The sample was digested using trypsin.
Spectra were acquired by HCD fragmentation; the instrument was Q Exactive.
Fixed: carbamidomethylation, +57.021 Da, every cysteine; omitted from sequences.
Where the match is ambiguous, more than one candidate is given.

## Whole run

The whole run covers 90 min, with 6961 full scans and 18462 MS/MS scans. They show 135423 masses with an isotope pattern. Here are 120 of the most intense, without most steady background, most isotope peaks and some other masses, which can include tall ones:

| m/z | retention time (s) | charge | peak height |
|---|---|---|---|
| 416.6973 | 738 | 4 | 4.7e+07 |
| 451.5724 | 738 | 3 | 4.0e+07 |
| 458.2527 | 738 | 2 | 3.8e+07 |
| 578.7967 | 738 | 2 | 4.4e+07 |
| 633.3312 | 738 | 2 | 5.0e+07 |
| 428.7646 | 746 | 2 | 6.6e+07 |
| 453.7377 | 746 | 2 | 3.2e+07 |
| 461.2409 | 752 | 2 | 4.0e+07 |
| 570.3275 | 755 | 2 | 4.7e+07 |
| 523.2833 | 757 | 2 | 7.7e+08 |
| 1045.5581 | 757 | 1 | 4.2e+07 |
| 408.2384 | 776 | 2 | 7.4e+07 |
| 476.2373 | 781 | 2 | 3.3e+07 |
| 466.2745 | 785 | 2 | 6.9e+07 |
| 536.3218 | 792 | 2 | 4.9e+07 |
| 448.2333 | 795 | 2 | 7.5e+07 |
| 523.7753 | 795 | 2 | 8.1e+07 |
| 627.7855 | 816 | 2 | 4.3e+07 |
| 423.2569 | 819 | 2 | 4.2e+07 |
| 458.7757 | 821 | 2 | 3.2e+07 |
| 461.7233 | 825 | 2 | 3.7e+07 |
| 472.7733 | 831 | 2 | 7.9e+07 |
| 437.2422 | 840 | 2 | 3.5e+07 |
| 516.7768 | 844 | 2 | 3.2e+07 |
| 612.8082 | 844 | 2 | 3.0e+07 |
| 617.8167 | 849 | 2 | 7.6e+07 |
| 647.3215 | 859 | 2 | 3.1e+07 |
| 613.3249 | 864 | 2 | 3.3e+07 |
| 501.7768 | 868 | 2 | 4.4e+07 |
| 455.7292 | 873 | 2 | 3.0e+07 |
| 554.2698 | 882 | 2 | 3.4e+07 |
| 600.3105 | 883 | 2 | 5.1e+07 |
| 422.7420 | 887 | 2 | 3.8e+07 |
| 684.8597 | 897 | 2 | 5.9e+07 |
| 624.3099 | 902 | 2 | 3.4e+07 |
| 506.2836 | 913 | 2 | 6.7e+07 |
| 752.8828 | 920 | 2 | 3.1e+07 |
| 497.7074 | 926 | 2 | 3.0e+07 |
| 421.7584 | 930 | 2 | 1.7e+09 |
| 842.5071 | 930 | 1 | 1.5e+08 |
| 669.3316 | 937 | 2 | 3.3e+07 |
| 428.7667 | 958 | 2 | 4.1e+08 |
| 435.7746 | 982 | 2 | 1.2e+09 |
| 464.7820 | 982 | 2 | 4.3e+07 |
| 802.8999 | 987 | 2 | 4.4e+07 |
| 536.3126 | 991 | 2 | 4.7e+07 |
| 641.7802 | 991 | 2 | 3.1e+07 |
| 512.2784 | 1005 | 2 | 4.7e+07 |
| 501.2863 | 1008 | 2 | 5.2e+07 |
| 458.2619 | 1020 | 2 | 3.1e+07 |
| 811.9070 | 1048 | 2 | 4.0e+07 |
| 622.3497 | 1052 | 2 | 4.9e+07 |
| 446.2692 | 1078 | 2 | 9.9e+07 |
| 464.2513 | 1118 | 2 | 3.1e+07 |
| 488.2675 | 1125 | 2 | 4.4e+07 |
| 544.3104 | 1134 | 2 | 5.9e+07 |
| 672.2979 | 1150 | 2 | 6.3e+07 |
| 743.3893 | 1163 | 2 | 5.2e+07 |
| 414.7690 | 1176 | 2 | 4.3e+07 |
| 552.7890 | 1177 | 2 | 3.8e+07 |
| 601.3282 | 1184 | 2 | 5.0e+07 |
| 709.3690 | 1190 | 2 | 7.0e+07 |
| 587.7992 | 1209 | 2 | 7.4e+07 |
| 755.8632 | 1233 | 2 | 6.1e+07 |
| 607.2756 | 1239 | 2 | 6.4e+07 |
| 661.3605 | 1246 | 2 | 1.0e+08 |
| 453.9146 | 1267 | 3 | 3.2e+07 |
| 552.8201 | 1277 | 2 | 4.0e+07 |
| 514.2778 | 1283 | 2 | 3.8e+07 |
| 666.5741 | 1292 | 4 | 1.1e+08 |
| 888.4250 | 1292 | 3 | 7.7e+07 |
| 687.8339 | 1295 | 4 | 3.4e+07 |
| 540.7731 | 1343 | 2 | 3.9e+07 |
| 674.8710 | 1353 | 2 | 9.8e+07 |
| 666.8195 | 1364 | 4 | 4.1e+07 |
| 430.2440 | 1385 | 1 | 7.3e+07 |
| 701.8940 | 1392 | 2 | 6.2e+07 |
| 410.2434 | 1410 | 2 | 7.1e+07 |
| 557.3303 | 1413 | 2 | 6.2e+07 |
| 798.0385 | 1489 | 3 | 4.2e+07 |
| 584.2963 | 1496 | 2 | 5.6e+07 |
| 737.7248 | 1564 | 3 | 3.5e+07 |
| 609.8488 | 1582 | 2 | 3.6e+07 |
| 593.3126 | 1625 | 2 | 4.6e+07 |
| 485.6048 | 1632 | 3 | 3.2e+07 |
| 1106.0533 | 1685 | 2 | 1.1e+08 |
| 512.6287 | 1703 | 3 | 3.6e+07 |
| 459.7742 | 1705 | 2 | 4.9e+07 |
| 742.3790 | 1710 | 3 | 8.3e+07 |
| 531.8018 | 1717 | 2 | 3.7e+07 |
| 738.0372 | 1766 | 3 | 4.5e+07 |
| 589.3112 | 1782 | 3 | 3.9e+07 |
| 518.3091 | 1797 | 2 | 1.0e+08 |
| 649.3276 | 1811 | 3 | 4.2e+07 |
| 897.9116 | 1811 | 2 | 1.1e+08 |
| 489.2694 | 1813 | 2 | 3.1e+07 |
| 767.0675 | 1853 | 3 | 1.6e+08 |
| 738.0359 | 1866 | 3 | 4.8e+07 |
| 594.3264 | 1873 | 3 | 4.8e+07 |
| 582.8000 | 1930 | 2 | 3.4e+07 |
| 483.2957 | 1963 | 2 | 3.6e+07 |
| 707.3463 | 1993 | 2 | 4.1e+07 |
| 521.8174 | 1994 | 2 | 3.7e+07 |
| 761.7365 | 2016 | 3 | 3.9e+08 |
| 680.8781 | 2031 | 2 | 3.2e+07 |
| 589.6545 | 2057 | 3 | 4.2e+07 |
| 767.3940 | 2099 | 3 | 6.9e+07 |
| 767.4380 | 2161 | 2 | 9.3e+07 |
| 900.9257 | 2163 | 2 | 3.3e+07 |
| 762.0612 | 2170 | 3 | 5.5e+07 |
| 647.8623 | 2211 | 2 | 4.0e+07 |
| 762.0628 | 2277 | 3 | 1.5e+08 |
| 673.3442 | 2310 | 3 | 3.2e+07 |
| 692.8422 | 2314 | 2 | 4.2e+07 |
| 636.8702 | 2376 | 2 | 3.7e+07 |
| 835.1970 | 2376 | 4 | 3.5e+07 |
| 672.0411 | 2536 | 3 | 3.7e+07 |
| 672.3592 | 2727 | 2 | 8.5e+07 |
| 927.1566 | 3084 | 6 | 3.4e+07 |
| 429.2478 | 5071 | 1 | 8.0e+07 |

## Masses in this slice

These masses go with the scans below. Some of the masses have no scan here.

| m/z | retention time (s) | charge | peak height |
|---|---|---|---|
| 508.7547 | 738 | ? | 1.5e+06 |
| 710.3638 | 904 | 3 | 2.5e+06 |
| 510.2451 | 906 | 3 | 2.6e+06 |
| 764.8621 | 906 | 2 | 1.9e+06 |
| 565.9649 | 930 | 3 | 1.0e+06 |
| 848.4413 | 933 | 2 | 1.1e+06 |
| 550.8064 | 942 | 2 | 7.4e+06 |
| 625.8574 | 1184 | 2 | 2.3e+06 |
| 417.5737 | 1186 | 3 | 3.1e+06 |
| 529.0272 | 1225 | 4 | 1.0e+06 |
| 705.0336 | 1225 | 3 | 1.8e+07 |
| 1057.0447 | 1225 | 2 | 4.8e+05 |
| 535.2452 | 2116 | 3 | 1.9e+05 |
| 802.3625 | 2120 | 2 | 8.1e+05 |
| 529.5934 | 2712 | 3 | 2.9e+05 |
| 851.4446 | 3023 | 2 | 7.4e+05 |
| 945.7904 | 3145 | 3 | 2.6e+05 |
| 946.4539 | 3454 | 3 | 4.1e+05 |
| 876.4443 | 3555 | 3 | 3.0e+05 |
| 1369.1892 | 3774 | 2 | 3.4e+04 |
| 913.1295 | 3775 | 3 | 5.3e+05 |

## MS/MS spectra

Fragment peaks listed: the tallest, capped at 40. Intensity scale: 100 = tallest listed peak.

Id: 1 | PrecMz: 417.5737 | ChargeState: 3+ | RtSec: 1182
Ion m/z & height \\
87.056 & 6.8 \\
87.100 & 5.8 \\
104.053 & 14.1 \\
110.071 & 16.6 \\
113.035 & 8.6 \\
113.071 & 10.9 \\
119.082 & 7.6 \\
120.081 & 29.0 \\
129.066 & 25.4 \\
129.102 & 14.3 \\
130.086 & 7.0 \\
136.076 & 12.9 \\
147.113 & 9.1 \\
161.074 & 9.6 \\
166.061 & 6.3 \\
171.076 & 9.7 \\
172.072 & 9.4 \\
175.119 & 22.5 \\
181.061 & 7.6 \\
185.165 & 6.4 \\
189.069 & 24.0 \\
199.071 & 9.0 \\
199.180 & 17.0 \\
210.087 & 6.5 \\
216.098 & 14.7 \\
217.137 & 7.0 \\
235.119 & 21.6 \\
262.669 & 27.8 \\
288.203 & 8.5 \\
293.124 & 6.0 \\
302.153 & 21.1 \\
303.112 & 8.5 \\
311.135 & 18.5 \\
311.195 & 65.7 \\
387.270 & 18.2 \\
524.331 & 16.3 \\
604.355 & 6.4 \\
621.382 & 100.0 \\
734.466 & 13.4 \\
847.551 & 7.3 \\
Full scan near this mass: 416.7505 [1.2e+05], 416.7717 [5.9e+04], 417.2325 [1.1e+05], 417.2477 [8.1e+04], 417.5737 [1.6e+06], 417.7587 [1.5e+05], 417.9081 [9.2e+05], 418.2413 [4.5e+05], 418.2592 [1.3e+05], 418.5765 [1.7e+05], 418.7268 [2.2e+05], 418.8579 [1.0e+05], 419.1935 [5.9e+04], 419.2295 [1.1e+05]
Plausible peptides:
  TNGMLLPHVIR (prob. 99%)
Labelled peaks:
87.056 → imm. N
104.053 → imm. M
110.071 → imm. H
161.074 → int(GM-CO)
172.072 → int(NG)
175.119 → y1+
189.069 → int(GM)
199.071 → b2-NH3+
216.098 → b2+
235.119 → int(PH)
262.669 → y4++
288.203 → y2+
302.153 → int(GML)
303.112 → int(NGM)
311.195 → y5++
387.270 → y3+
524.331 → y4+
604.355 → y5-NH3+
621.382 → y5+
734.466 → y6+
847.551 → y7+

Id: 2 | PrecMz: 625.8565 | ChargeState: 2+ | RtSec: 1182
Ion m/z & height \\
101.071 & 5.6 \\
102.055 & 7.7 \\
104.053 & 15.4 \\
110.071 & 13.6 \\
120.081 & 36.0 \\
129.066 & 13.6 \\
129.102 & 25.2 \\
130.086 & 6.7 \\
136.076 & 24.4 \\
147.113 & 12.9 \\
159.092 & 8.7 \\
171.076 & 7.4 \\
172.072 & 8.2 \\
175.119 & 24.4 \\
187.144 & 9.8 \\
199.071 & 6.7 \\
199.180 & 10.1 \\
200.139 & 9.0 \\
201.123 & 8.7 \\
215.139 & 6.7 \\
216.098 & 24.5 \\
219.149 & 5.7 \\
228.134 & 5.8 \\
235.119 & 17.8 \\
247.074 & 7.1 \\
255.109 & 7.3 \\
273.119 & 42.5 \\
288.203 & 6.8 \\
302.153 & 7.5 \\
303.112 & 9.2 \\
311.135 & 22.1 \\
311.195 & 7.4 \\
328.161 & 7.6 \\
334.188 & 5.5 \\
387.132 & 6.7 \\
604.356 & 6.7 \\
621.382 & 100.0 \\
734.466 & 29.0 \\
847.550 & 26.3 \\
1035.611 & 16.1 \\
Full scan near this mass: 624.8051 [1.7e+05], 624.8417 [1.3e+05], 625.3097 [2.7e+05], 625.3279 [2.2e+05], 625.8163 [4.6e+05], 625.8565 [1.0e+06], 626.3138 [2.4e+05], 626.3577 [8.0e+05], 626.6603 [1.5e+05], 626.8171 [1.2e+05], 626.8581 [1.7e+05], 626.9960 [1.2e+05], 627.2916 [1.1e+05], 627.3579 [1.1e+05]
The same neutral mass as scan 1, in a different charge state and at about the same time. Recurring here: that scan's b2+, y1+, y2+, y5+, y5++, y6+ and y7+.
Plausible peptides:
  TNGMLLPHVIR (prob. 99%)
Labelled peaks:
104.053 → imm. M
110.071 → imm. H
172.072 → int(NG)
175.119 → y1+
199.071 → b2-NH3+
216.098 → b2+
235.119 → int(PH)
255.109 → b3-H2O+
273.119 → b3+
288.203 → y2+
302.153 → int(GML)
303.112 → int(NGM)
311.195 → y5++
334.188 → int(PHV)
387.132 → b4-NH3+
604.356 → y5-NH3+
621.382 → y5+
734.466 → y6+
847.550 → y7+
1035.611 → y9+

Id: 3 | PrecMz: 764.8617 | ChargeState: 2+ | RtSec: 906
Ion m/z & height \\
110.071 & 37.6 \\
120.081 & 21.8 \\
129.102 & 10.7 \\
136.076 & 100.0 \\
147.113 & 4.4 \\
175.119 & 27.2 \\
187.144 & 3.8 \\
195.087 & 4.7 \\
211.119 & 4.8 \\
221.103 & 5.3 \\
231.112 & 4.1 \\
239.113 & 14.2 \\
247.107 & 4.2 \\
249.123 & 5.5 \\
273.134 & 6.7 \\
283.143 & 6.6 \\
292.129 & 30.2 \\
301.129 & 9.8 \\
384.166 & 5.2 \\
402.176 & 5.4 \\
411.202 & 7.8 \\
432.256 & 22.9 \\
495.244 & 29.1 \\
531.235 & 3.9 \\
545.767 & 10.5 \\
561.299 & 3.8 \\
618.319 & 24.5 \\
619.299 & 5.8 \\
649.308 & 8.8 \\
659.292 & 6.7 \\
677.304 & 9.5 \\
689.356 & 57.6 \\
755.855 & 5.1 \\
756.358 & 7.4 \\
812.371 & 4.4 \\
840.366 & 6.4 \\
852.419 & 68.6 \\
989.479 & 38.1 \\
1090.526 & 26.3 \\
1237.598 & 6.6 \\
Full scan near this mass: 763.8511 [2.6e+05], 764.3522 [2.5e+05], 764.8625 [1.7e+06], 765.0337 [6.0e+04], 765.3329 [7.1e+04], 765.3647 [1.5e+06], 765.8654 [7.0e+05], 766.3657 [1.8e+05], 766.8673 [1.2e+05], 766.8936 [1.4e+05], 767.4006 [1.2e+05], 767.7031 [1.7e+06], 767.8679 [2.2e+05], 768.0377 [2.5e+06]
Plausible peptides:
  AGYFTHYAGEGTVR (prob. 99%)
Labelled peaks:
110.071 → imm. H
120.081 → imm. F
136.076 → imm. Y
175.119 → y1+
211.119 → int(TH-CO)
221.103 → int(TH-H2O)
231.112 → int(FT-H2O)
239.113 → int(TH)
249.123 → int(FT)
273.134 → int(HY-CO)
292.129 → b3+
301.129 → int(HY)
384.166 → int(THY-H2O)
402.176 → int(THY)
432.256 → y4+
495.244 → y9++
545.767 → y10++
561.299 → y5+
618.319 → y6+
619.299 → y11++
649.308 → a6+
659.292 → b6-H2O+
677.304 → b6+
689.356 → y7+
755.855 → precursor-H2O++
756.358 → precursor-H2O++ 13C
812.371 → a7+
840.366 → b7+
852.419 → y8+
989.479 → y9+
1090.526 → y10+
1237.598 → y11+

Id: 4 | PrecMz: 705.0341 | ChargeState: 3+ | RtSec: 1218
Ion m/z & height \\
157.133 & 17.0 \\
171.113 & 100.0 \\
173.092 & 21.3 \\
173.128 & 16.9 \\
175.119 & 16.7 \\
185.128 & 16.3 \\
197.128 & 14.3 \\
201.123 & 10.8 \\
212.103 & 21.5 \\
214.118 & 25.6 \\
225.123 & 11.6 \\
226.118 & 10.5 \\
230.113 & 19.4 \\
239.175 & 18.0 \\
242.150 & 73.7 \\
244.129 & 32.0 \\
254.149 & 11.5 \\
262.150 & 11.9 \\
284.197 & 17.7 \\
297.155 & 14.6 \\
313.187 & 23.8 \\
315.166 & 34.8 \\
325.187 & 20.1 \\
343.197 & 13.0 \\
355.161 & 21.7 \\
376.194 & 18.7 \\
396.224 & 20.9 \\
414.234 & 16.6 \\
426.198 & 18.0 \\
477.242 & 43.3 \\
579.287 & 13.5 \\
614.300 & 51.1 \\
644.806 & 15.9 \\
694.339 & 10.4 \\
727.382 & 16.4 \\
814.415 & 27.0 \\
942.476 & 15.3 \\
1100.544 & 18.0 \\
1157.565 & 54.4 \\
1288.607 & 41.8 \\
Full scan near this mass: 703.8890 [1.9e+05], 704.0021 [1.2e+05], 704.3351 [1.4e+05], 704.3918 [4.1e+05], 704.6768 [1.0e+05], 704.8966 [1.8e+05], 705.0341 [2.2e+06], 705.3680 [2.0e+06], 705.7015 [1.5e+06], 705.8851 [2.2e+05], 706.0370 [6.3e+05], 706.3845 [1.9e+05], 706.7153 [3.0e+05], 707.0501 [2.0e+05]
Plausible peptides:
  VALQTAAAVMGGTQSLHTNSR (prob. 99%)
Labelled peaks:
157.133 → int(AL-CO)
171.113 → b2+
173.092 → int(TA)
173.128 → int(SL-CO)
175.119 → y1+
185.128 → int(AL)
201.123 → int(SL)
212.103 → int(QT-H2O)
214.118 → int(AAA)
226.118 → int(TAA-H2O)
230.113 → int(QT)
242.150 → int(LQ)
244.129 → int(TAA)
262.150 → y2+
284.197 → b3+
313.187 → int(ALQ)
315.166 → int(TAAA)
325.187 → int(LQT-H2O)
343.197 → int(LQT)
376.194 → y3+
414.234 → int(ALQT)
477.242 → y4+
579.287 → y11++
614.300 → y5+
644.806 → y12++
694.339 → y13++
727.382 → y6+
814.415 → y7+
942.476 → y8+
1100.544 → y10+
1157.565 → y11+
1288.607 → y12+

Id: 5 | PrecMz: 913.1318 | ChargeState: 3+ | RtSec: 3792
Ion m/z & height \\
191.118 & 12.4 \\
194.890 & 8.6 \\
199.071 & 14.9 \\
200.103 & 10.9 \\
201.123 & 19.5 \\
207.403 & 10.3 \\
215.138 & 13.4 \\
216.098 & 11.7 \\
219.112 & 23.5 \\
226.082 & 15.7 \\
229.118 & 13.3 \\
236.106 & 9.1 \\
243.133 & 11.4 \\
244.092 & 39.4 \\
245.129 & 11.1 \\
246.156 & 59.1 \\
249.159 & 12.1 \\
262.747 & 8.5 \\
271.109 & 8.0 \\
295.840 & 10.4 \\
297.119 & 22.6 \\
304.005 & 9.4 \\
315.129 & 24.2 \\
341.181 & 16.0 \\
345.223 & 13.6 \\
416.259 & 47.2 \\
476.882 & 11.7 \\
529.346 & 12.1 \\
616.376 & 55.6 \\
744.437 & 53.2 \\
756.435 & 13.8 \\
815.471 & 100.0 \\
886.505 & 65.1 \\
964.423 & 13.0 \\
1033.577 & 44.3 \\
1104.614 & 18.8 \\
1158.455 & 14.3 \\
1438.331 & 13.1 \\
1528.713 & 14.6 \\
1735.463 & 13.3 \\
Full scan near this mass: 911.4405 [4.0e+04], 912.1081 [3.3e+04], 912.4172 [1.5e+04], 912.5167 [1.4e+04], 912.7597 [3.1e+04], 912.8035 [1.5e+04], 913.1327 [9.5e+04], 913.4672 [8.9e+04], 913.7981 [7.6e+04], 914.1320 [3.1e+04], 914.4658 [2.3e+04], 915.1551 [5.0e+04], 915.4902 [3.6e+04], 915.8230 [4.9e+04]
Plausible peptides:
  TGLTIDDMDLIEANEAFAAQSIAVAR as its M+2 isotope (prob. 85%)
  other (prob. 15%)
Labelled peaks:
191.118 → int(AF-CO)
200.103 → int(AQ)
201.123 → int(SI)
215.138 → int(LT)
216.098 → int(QS)
219.112 → int(AF)
226.082 → int(NE-H2O)
229.118 → int(ID)
243.133 → int(IE)
244.092 → int(NE)
246.156 → y2+
297.119 → int(EAN-H2O)
315.129 → int(EAN)
345.223 → y3+
416.259 → y4+
529.346 → y5+
616.376 → y6+
744.437 → y7+
815.471 → y8+
886.505 → y9+
1033.577 → y10+
1104.614 → y11+

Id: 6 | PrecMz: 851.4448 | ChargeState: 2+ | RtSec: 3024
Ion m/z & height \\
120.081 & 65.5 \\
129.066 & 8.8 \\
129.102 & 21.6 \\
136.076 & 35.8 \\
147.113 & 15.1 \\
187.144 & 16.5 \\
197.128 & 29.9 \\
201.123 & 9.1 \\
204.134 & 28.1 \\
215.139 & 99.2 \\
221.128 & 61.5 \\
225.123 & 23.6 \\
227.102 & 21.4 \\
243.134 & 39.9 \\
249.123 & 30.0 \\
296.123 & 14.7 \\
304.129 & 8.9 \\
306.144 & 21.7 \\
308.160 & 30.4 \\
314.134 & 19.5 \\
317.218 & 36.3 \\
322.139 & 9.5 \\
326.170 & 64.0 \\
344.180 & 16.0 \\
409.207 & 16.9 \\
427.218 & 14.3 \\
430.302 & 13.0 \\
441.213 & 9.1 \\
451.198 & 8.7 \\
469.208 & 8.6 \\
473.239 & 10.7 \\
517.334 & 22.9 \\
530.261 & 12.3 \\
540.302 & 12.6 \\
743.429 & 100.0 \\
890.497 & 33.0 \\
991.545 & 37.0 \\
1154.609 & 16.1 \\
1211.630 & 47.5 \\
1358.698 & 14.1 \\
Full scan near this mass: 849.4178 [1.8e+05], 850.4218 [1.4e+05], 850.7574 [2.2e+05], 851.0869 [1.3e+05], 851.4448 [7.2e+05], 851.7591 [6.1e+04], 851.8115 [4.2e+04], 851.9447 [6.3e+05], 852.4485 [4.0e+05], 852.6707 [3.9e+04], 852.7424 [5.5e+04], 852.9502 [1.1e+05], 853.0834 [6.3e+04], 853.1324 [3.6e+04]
Plausible peptides:
  EITFGYTFPESILGK (prob. 50%)
  EITFGYTFPESLLGK (prob. 50%)
Mass alone cannot separate the I and L versions.
Labelled peaks for the first candidate:
120.081 → imm. F
129.102 → y1-H2O+
136.076 → imm. Y
147.113 → y1+
201.123 → int(SI)
204.134 → y2+
215.139 → a2+
221.128 → int(TF-CO)
225.123 → b2-H2O+
227.102 → int(PE)
243.134 → b2+
249.123 → int(TF)
296.123 → int(PES-H2O)
304.129 → int(GYT-H2O)
306.144 → int(TFG)
314.134 → int(PES)
317.218 → y3+
322.139 → int(GYT)
326.170 → b3-H2O+
344.180 → b3+
427.218 → int(PESI)
430.302 → y4+
469.208 → int(TFGY)
473.239 → b4-H2O+
517.334 → y5+
530.261 → b5-H2O+
540.302 → int(PESIL)
743.429 → y7+
890.497 → y8+
991.545 → y9+
1154.609 → y10+
1211.630 → y11+
1358.698 → y12+

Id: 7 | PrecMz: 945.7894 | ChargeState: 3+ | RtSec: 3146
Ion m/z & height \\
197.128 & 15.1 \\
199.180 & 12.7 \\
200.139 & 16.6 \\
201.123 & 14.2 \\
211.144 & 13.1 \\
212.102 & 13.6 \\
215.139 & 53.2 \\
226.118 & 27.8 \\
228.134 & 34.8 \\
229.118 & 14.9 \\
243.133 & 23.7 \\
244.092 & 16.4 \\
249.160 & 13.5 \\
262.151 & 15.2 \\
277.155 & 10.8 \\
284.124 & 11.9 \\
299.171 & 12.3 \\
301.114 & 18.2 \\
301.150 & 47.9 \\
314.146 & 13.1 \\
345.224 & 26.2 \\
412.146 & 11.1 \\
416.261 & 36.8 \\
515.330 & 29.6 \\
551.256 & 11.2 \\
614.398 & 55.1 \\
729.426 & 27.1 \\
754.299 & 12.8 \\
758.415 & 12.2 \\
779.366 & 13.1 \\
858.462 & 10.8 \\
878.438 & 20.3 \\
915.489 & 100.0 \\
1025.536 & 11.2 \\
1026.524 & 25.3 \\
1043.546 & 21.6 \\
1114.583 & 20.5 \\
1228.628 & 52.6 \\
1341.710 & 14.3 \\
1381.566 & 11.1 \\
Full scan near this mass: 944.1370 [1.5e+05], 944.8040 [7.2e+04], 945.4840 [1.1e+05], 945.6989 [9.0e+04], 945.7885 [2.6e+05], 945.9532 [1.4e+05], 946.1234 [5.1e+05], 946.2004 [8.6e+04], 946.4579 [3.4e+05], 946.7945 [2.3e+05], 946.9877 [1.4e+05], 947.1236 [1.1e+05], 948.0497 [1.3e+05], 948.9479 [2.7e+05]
Plausible peptides:
  DAGNGENLFNGEYLINAQGEDVVAGIR (prob. 99%)
Labelled peaks:
200.139 → int(NL-CO)
228.134 → int(NL)
244.092 → b3+
249.160 → int(YL-CO)
277.155 → int(YL)
299.171 → int(INA)
301.114 → int(NGE)
314.146 → int(NAQ)
345.224 → y3+
416.261 → y4+
515.330 → y5+
614.398 → y6+
729.426 → y7+
754.299 → b8-NH3+
858.462 → y8+
915.489 → y9+
1025.536 → y10-H2O+
1026.524 → y10-NH3+
1043.546 → y10+
1114.583 → y11+
1228.628 → y12+
1341.710 → y13+
1381.566 → b13+

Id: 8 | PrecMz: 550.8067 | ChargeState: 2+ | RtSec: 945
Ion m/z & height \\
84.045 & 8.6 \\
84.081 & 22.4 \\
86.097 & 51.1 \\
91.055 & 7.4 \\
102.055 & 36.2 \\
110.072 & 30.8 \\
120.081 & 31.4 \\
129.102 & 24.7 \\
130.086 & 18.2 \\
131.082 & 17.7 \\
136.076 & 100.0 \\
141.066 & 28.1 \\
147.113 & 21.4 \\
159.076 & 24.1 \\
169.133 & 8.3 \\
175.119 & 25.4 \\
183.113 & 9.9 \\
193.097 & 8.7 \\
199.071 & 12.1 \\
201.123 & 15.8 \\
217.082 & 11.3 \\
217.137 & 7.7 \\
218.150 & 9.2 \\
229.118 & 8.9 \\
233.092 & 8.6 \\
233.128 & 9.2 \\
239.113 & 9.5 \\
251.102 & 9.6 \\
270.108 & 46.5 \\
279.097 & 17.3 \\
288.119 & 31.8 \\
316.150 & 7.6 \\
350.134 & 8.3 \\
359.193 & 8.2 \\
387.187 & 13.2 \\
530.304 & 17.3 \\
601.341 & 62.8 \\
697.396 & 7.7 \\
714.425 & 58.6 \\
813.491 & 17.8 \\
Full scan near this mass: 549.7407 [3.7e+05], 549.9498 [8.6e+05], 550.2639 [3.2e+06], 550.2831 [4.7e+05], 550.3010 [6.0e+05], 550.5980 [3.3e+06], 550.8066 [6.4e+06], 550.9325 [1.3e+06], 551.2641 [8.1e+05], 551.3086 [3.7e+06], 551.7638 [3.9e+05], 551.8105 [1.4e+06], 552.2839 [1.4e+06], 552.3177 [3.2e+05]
Plausible peptides:
  ASEVIANLQR (prob. 99%)
Labelled peaks:
84.045 → imm. E-H2O
86.097 → imm. L/I
102.055 → imm. E
131.082 → a2+
141.066 → b2-H2O+
159.076 → b2+
175.119 → y1+
199.071 → int(SE-H2O)
201.123 → int(EV-CO)
217.082 → int(SE)
229.118 → int(EV)
270.108 → b3-H2O+
288.119 → b3+
316.150 → int(SEV)
359.193 → a4+
387.187 → b4+
530.304 → y4+
601.341 → y5+
697.396 → y6-NH3+
714.425 → y6+
813.491 → y7+

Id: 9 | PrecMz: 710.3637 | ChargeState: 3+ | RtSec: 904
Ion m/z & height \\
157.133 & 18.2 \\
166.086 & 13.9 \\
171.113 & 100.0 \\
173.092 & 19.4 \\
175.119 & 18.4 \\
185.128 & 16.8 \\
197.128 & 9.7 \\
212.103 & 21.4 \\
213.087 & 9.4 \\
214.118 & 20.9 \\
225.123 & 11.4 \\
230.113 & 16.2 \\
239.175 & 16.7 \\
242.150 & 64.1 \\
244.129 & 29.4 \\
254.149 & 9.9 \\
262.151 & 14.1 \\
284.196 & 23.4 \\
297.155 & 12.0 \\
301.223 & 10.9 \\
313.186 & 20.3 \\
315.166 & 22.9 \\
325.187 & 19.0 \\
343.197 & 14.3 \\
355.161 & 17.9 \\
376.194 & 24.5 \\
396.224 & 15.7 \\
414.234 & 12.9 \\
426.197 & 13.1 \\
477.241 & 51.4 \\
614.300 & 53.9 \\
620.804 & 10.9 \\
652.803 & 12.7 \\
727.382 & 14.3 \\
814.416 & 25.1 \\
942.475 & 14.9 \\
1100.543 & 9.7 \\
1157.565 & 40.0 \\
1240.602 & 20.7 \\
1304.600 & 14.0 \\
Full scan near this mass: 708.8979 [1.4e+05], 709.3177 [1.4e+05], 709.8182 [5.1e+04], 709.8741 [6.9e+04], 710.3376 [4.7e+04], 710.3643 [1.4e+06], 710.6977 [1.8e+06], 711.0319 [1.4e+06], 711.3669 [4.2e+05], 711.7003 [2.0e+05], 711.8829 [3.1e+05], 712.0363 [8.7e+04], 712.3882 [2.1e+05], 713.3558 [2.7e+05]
Relative to scan 4, the neutral mass is about 15.99 Da heavier. The peaks in common include that scan's y3+, y4+, y5+, y6+, y7+, y8+, y10+ and y11+. Shifted by that mass, divided by the ion's charge: scan 4's y12+ to 1304.600, y12++ to 652.803.
Plausible peptides:
  VALQTAAAVM[Oxidation]GGTQSLHTNSR (prob. 99%)
Labelled peaks:
157.133 → int(AL-CO)
171.113 → b2+
173.092 → int(TA)
175.119 → y1+
185.128 → int(AL)
212.103 → int(QT-H2O)
214.118 → int(AAA)
230.113 → int(QT)
242.150 → int(LQ)
244.129 → int(TAA)
262.151 → y2+
284.196 → b3+
313.186 → int(ALQ)
315.166 → int(TAAA)
325.187 → int(LQT-H2O)
343.197 → int(LQT)
376.194 → y3+
414.234 → int(ALQT)
477.241 → y4+
614.300 → y5+
620.804 → y12-CH4SO++
652.803 → y12++
727.382 → y6+
814.416 → y7+
942.475 → y8+
1100.543 → y10+
1157.565 → y11+
1240.602 → y12-CH4SO+
1304.600 → y12+

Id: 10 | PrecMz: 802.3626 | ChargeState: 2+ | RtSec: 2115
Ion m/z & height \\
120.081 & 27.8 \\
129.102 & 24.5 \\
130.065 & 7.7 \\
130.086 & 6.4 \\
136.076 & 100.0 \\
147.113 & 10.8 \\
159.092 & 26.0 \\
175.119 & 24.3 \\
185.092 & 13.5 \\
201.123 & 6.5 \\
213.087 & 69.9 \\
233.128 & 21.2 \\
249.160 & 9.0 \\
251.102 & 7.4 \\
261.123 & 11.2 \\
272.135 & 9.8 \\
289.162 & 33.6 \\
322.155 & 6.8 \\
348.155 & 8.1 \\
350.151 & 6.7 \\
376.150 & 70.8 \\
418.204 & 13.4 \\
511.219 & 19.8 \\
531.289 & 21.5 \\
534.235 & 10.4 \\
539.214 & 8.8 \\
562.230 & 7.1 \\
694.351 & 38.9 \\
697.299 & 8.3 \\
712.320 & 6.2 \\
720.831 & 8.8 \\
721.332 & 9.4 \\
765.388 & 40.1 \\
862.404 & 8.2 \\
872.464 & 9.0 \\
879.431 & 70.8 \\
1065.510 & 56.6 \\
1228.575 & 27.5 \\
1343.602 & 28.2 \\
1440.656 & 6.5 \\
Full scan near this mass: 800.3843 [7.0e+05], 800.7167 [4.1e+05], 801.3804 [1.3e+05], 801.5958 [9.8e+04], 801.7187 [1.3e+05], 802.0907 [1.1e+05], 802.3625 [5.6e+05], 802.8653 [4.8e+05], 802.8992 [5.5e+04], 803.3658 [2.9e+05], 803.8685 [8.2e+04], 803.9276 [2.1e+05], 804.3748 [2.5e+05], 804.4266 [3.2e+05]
Plausible peptides:
  YPDYWNAYLENR (prob. 99%)
Labelled peaks:
136.076 → imm. Y
159.092 → imm. W
175.119 → y1+
185.092 → int(PD-CO)
213.087 → int(PD)
233.128 → a2+
261.123 → b2+
272.135 → y2-NH3+
289.162 → y2+
322.155 → int(YW-CO)
348.155 → a3+
350.151 → int(YW)
376.150 → b3+
418.204 → y3+
511.219 → a4+
531.289 → y4+
539.214 → b4+
562.230 → int(PDYW)
694.351 → y5+
712.320 → y11-NH3++
720.831 → y11++
721.332 → y11++ 13C
765.388 → y6+
862.404 → y7-NH3+
879.431 → y7+
1065.510 → y8+
1228.575 → y9+
1343.602 → y10+
1440.656 → y11+

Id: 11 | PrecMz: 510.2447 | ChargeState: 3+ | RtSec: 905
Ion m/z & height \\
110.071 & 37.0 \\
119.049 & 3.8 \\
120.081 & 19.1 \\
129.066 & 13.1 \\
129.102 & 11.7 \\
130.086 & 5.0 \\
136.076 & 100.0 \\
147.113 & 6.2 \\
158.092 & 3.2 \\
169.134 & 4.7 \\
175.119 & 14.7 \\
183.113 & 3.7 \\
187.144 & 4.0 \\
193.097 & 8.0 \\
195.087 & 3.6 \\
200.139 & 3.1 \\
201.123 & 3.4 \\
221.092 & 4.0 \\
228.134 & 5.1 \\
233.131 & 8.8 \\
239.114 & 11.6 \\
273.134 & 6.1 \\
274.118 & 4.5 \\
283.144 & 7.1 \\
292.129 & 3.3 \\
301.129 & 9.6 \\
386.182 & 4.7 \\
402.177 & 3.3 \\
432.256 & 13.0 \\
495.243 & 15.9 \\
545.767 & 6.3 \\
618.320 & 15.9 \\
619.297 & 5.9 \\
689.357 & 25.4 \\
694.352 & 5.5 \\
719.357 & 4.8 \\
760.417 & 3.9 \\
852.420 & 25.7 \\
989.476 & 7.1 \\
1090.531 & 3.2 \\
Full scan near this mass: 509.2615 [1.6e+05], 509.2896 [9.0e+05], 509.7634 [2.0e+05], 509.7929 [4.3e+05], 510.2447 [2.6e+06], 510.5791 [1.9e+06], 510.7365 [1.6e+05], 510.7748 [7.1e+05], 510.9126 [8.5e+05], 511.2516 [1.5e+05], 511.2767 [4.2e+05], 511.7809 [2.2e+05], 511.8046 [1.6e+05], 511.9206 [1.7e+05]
The same neutral mass as scan 3, in a different charge state and at about the same time. Recurring here: scan 3's y6+, y7+, y8+, y9+, y9++, y10+, y10++ and y11++.
Plausible peptides:
  AGYFTHYAGEGTVR (prob. 99%)
Labelled peaks:
110.071 → imm. H
120.081 → imm. F
129.066 → b2+
136.076 → imm. Y
158.092 → y1-NH3+
175.119 → y1+
183.113 → int(TV-H2O)
193.097 → int(GY-CO)
201.123 → int(TV)
221.092 → int(GY)
239.114 → int(TH)
273.134 → int(HY-CO)
274.118 → b3-H2O+
292.129 → b3+
301.129 → int(HY)
386.182 → int(FTH)
402.177 → int(THY)
432.256 → y4+
495.243 → y9++
545.767 → y10++
618.320 → y6+
619.297 → y11++
689.357 → y7+
852.420 → y8+
989.476 → y9+
1090.531 → y10+

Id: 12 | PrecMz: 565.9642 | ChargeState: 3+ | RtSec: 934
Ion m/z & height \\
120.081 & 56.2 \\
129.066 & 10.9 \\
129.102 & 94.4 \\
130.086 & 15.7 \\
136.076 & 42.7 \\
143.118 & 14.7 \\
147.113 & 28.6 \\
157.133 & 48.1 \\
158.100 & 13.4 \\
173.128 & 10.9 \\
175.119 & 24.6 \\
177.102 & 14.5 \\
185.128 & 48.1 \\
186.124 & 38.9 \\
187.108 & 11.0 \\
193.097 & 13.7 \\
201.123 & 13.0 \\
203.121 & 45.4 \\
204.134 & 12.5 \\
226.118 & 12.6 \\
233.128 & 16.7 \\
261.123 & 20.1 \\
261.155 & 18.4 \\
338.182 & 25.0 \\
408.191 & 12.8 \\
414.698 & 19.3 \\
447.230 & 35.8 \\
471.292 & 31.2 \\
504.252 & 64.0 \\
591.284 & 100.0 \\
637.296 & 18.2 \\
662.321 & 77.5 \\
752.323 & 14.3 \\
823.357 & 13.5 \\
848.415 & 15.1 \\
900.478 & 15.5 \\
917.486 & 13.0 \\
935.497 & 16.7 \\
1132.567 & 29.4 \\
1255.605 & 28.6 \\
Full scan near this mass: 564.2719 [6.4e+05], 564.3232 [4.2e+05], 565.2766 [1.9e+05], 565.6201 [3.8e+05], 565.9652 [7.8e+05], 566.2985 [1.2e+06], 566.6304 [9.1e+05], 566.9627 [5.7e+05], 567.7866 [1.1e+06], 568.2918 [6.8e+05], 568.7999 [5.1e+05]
Plausible peptides:
  IAAGKPYFSVASGGGTGR (prob. 99%)
Labelled peaks:
120.081 → imm. F
129.066 → int(AG)
136.076 → imm. Y
157.133 → a2+
175.119 → y1+
185.128 → b2+
186.124 → int(GK)
187.108 → int(SV)
233.128 → int(PY-CO)
261.123 → int(PY)
261.155 → b6-NH3++
408.191 → int(PYF)
447.230 → y5+
504.252 → y6+
591.284 → y7+
662.321 → y8+
848.415 → y10+
917.486 → b9-H2O+
935.497 → b9+
1255.605 → y13+

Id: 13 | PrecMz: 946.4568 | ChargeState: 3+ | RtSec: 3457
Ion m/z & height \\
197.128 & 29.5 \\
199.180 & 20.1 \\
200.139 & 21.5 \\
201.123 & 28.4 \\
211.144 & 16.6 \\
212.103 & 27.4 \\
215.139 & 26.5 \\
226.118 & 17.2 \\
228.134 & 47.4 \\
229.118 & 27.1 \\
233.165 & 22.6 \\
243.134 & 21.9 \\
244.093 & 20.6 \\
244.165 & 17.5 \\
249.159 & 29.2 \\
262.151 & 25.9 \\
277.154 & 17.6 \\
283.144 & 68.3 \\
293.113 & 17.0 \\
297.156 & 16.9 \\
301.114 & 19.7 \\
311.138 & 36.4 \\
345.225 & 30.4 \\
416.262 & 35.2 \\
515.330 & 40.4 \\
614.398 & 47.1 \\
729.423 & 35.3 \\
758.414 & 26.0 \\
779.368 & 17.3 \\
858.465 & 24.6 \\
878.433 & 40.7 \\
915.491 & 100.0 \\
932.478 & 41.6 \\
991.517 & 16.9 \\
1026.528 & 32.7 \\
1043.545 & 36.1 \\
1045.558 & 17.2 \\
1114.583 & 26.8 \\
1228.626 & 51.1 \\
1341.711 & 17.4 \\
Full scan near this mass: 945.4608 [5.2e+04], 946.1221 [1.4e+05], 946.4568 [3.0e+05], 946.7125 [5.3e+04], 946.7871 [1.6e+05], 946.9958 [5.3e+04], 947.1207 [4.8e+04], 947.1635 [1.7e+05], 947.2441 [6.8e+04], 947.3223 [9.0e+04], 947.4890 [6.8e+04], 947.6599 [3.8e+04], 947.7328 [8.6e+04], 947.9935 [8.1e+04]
Plausible peptides:
  DAGNGENLFN[Deamidated]GEYLINAQGEDVVAGIR as its M+1 isotope (prob. 35%)
  DAGN[Deamidated]GENLFNGEYLINAQGEDVVAGIR as its M+1 isotope (prob. 30%)
  DAGNGENLFNGEYLINAQGEDVVAGIR as its M+2 isotope (prob. 15%)
  DAGNGEN[Deamidated]LFNGEYLINAQGEDVVAGIR as its M+1 isotope (prob. 5%)
Deamidation and a 13C precursor both add about 1 Da.
Labelled peaks for the first candidate:
200.139 → int(NL-CO)
228.134 → int(NL)
244.093 → b3+
249.159 → int(YL-CO)
277.154 → int(YL)
293.113 → int(EY)
301.114 → int(NGE)
345.225 → y3+
416.262 → y4+
515.330 → y5+
614.398 → y6+
729.423 → y7+
858.465 → y8+
915.491 → y9+
1026.528 → y10-NH3+
1043.545 → y10+
1114.583 → y11+
1228.626 → y12+
1341.711 → y13+

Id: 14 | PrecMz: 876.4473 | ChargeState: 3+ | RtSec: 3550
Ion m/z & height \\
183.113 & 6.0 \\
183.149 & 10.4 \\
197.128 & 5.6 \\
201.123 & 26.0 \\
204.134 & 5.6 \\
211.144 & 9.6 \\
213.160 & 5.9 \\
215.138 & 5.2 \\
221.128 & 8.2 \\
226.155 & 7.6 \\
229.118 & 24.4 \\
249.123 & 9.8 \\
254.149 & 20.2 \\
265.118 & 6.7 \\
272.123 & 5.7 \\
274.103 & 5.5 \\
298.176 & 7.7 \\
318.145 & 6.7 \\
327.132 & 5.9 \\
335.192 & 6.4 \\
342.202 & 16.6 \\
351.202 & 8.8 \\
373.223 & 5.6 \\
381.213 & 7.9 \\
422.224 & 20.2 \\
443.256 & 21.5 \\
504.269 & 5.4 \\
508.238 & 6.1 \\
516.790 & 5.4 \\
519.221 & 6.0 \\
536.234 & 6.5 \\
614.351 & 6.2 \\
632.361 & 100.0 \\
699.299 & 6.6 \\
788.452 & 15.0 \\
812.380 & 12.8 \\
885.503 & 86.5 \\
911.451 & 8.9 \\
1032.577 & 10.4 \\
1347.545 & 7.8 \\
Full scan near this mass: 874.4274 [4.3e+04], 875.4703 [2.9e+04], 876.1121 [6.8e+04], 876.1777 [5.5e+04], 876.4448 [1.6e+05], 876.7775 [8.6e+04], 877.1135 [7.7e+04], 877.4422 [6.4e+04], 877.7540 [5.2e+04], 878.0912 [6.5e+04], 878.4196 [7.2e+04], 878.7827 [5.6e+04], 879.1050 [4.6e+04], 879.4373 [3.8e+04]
Plausible peptides:
  VGDTYYLVNSSFTFFPGVPLSTSK as its M+1 isotope (prob. 85%)
  other (prob. 15%)
Labelled peaks:
183.113 → int(LS-H2O)
183.149 → int(PL-CO)
197.128 → int(VP)
201.123 → int(LS)
211.144 → int(PL)
213.160 → int(LV)
221.128 → int(FT-CO)
249.123 → int(FT)
254.149 → int(PGV)
265.118 → int(TY)
272.123 → b3+
274.103 → int(GDT)
298.176 → int(PLS)
327.132 → int(YY)
335.192 → y3+
351.202 → int(PGVP)
422.224 → y4+
443.256 → y9++
508.238 → a5+
516.790 → y10++
536.234 → b5+
614.351 → y6-H2O+
632.361 → y6+
699.299 → b6+
788.452 → y8+
812.380 → b7+
885.503 → y9+
911.451 → b8+
1032.577 → y10+

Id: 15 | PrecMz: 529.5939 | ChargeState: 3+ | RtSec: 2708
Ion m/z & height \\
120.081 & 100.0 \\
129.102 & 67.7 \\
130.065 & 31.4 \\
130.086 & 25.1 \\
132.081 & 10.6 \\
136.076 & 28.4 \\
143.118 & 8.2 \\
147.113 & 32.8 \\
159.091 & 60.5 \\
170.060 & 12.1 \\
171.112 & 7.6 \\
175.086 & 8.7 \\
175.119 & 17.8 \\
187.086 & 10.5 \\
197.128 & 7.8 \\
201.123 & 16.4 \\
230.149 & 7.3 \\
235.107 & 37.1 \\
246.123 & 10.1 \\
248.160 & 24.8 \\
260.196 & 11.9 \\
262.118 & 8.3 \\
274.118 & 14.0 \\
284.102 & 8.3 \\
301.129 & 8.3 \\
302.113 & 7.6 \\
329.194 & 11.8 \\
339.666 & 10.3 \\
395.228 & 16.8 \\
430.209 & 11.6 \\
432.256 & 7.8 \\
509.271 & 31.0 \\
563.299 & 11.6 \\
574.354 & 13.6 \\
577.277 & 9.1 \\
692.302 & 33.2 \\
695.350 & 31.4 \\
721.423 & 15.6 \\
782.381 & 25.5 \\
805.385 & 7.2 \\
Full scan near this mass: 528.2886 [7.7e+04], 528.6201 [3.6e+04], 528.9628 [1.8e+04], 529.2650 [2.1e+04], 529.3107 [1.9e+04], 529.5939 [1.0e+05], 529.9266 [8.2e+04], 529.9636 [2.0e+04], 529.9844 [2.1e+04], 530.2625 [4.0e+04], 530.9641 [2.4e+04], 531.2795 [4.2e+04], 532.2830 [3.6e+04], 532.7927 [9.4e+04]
Plausible peptides:
  DFKWDLSWNFTK (prob. 99%)
Labelled peaks:
120.081 → imm. F
129.102 → y1-H2O+
130.086 → y1-NH3+
147.113 → y1+
159.091 → imm. W
201.123 → int(LS)
230.149 → y2-H2O+
235.107 → a2+
246.123 → int(SW-CO)
248.160 → y2+
262.118 → int(NF)
274.118 → int(SW)
301.129 → int(WN)
302.113 → int(WD)
339.666 → y5-NH3++
395.228 → y3+
430.209 → int(KWD)
509.271 → y4+
577.277 → b4+
692.302 → b5+
695.350 → y5+
782.381 → y6+
805.385 → b6+

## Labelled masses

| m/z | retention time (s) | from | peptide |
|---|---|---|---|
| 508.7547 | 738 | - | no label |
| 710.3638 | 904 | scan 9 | VALQTAAAVM[Oxidation]GGTQSLHTNSR |
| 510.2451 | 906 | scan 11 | AGYFTHYAGEGTVR |
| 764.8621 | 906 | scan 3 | AGYFTHYAGEGTVR |
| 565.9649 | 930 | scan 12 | IAAGKPYFSVASGGGTGR |
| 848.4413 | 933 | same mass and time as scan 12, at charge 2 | IAAGKPYFSVASGGGTGR |
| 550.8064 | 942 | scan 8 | ASEVIANLQR |
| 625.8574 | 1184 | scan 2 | TNGMLLPHVIR |
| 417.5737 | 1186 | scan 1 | TNGMLLPHVIR |
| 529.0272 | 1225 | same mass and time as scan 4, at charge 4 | VALQTAAAVMGGTQSLHTNSR |
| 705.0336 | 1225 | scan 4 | VALQTAAAVMGGTQSLHTNSR |
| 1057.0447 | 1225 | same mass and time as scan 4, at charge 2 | VALQTAAAVMGGTQSLHTNSR |
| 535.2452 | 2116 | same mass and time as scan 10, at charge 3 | YPDYWNAYLENR |
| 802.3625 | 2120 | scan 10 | YPDYWNAYLENR |
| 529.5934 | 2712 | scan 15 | DFKWDLSWNFTK |
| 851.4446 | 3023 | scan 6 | EITFGYTFPESILGK (I or L uncertain) |
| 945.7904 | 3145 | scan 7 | DAGNGENLFNGEYLINAQGEDVVAGIR |
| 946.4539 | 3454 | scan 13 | DAGNGENLFN[Deamidated]GEYLINAQGEDVVAGIR as its M+1 isotope (uncertain) |
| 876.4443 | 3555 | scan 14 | VGDTYYLVNSSFTFFPGVPLSTSK as its M+1 isotope |
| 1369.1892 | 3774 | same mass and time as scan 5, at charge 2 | TGLTIDDMDLIEANEAFAAQSIAVAR as its M+2 isotope |
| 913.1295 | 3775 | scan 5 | TGLTIDDMDLIEANEAFAAQSIAVAR as its M+2 isotope |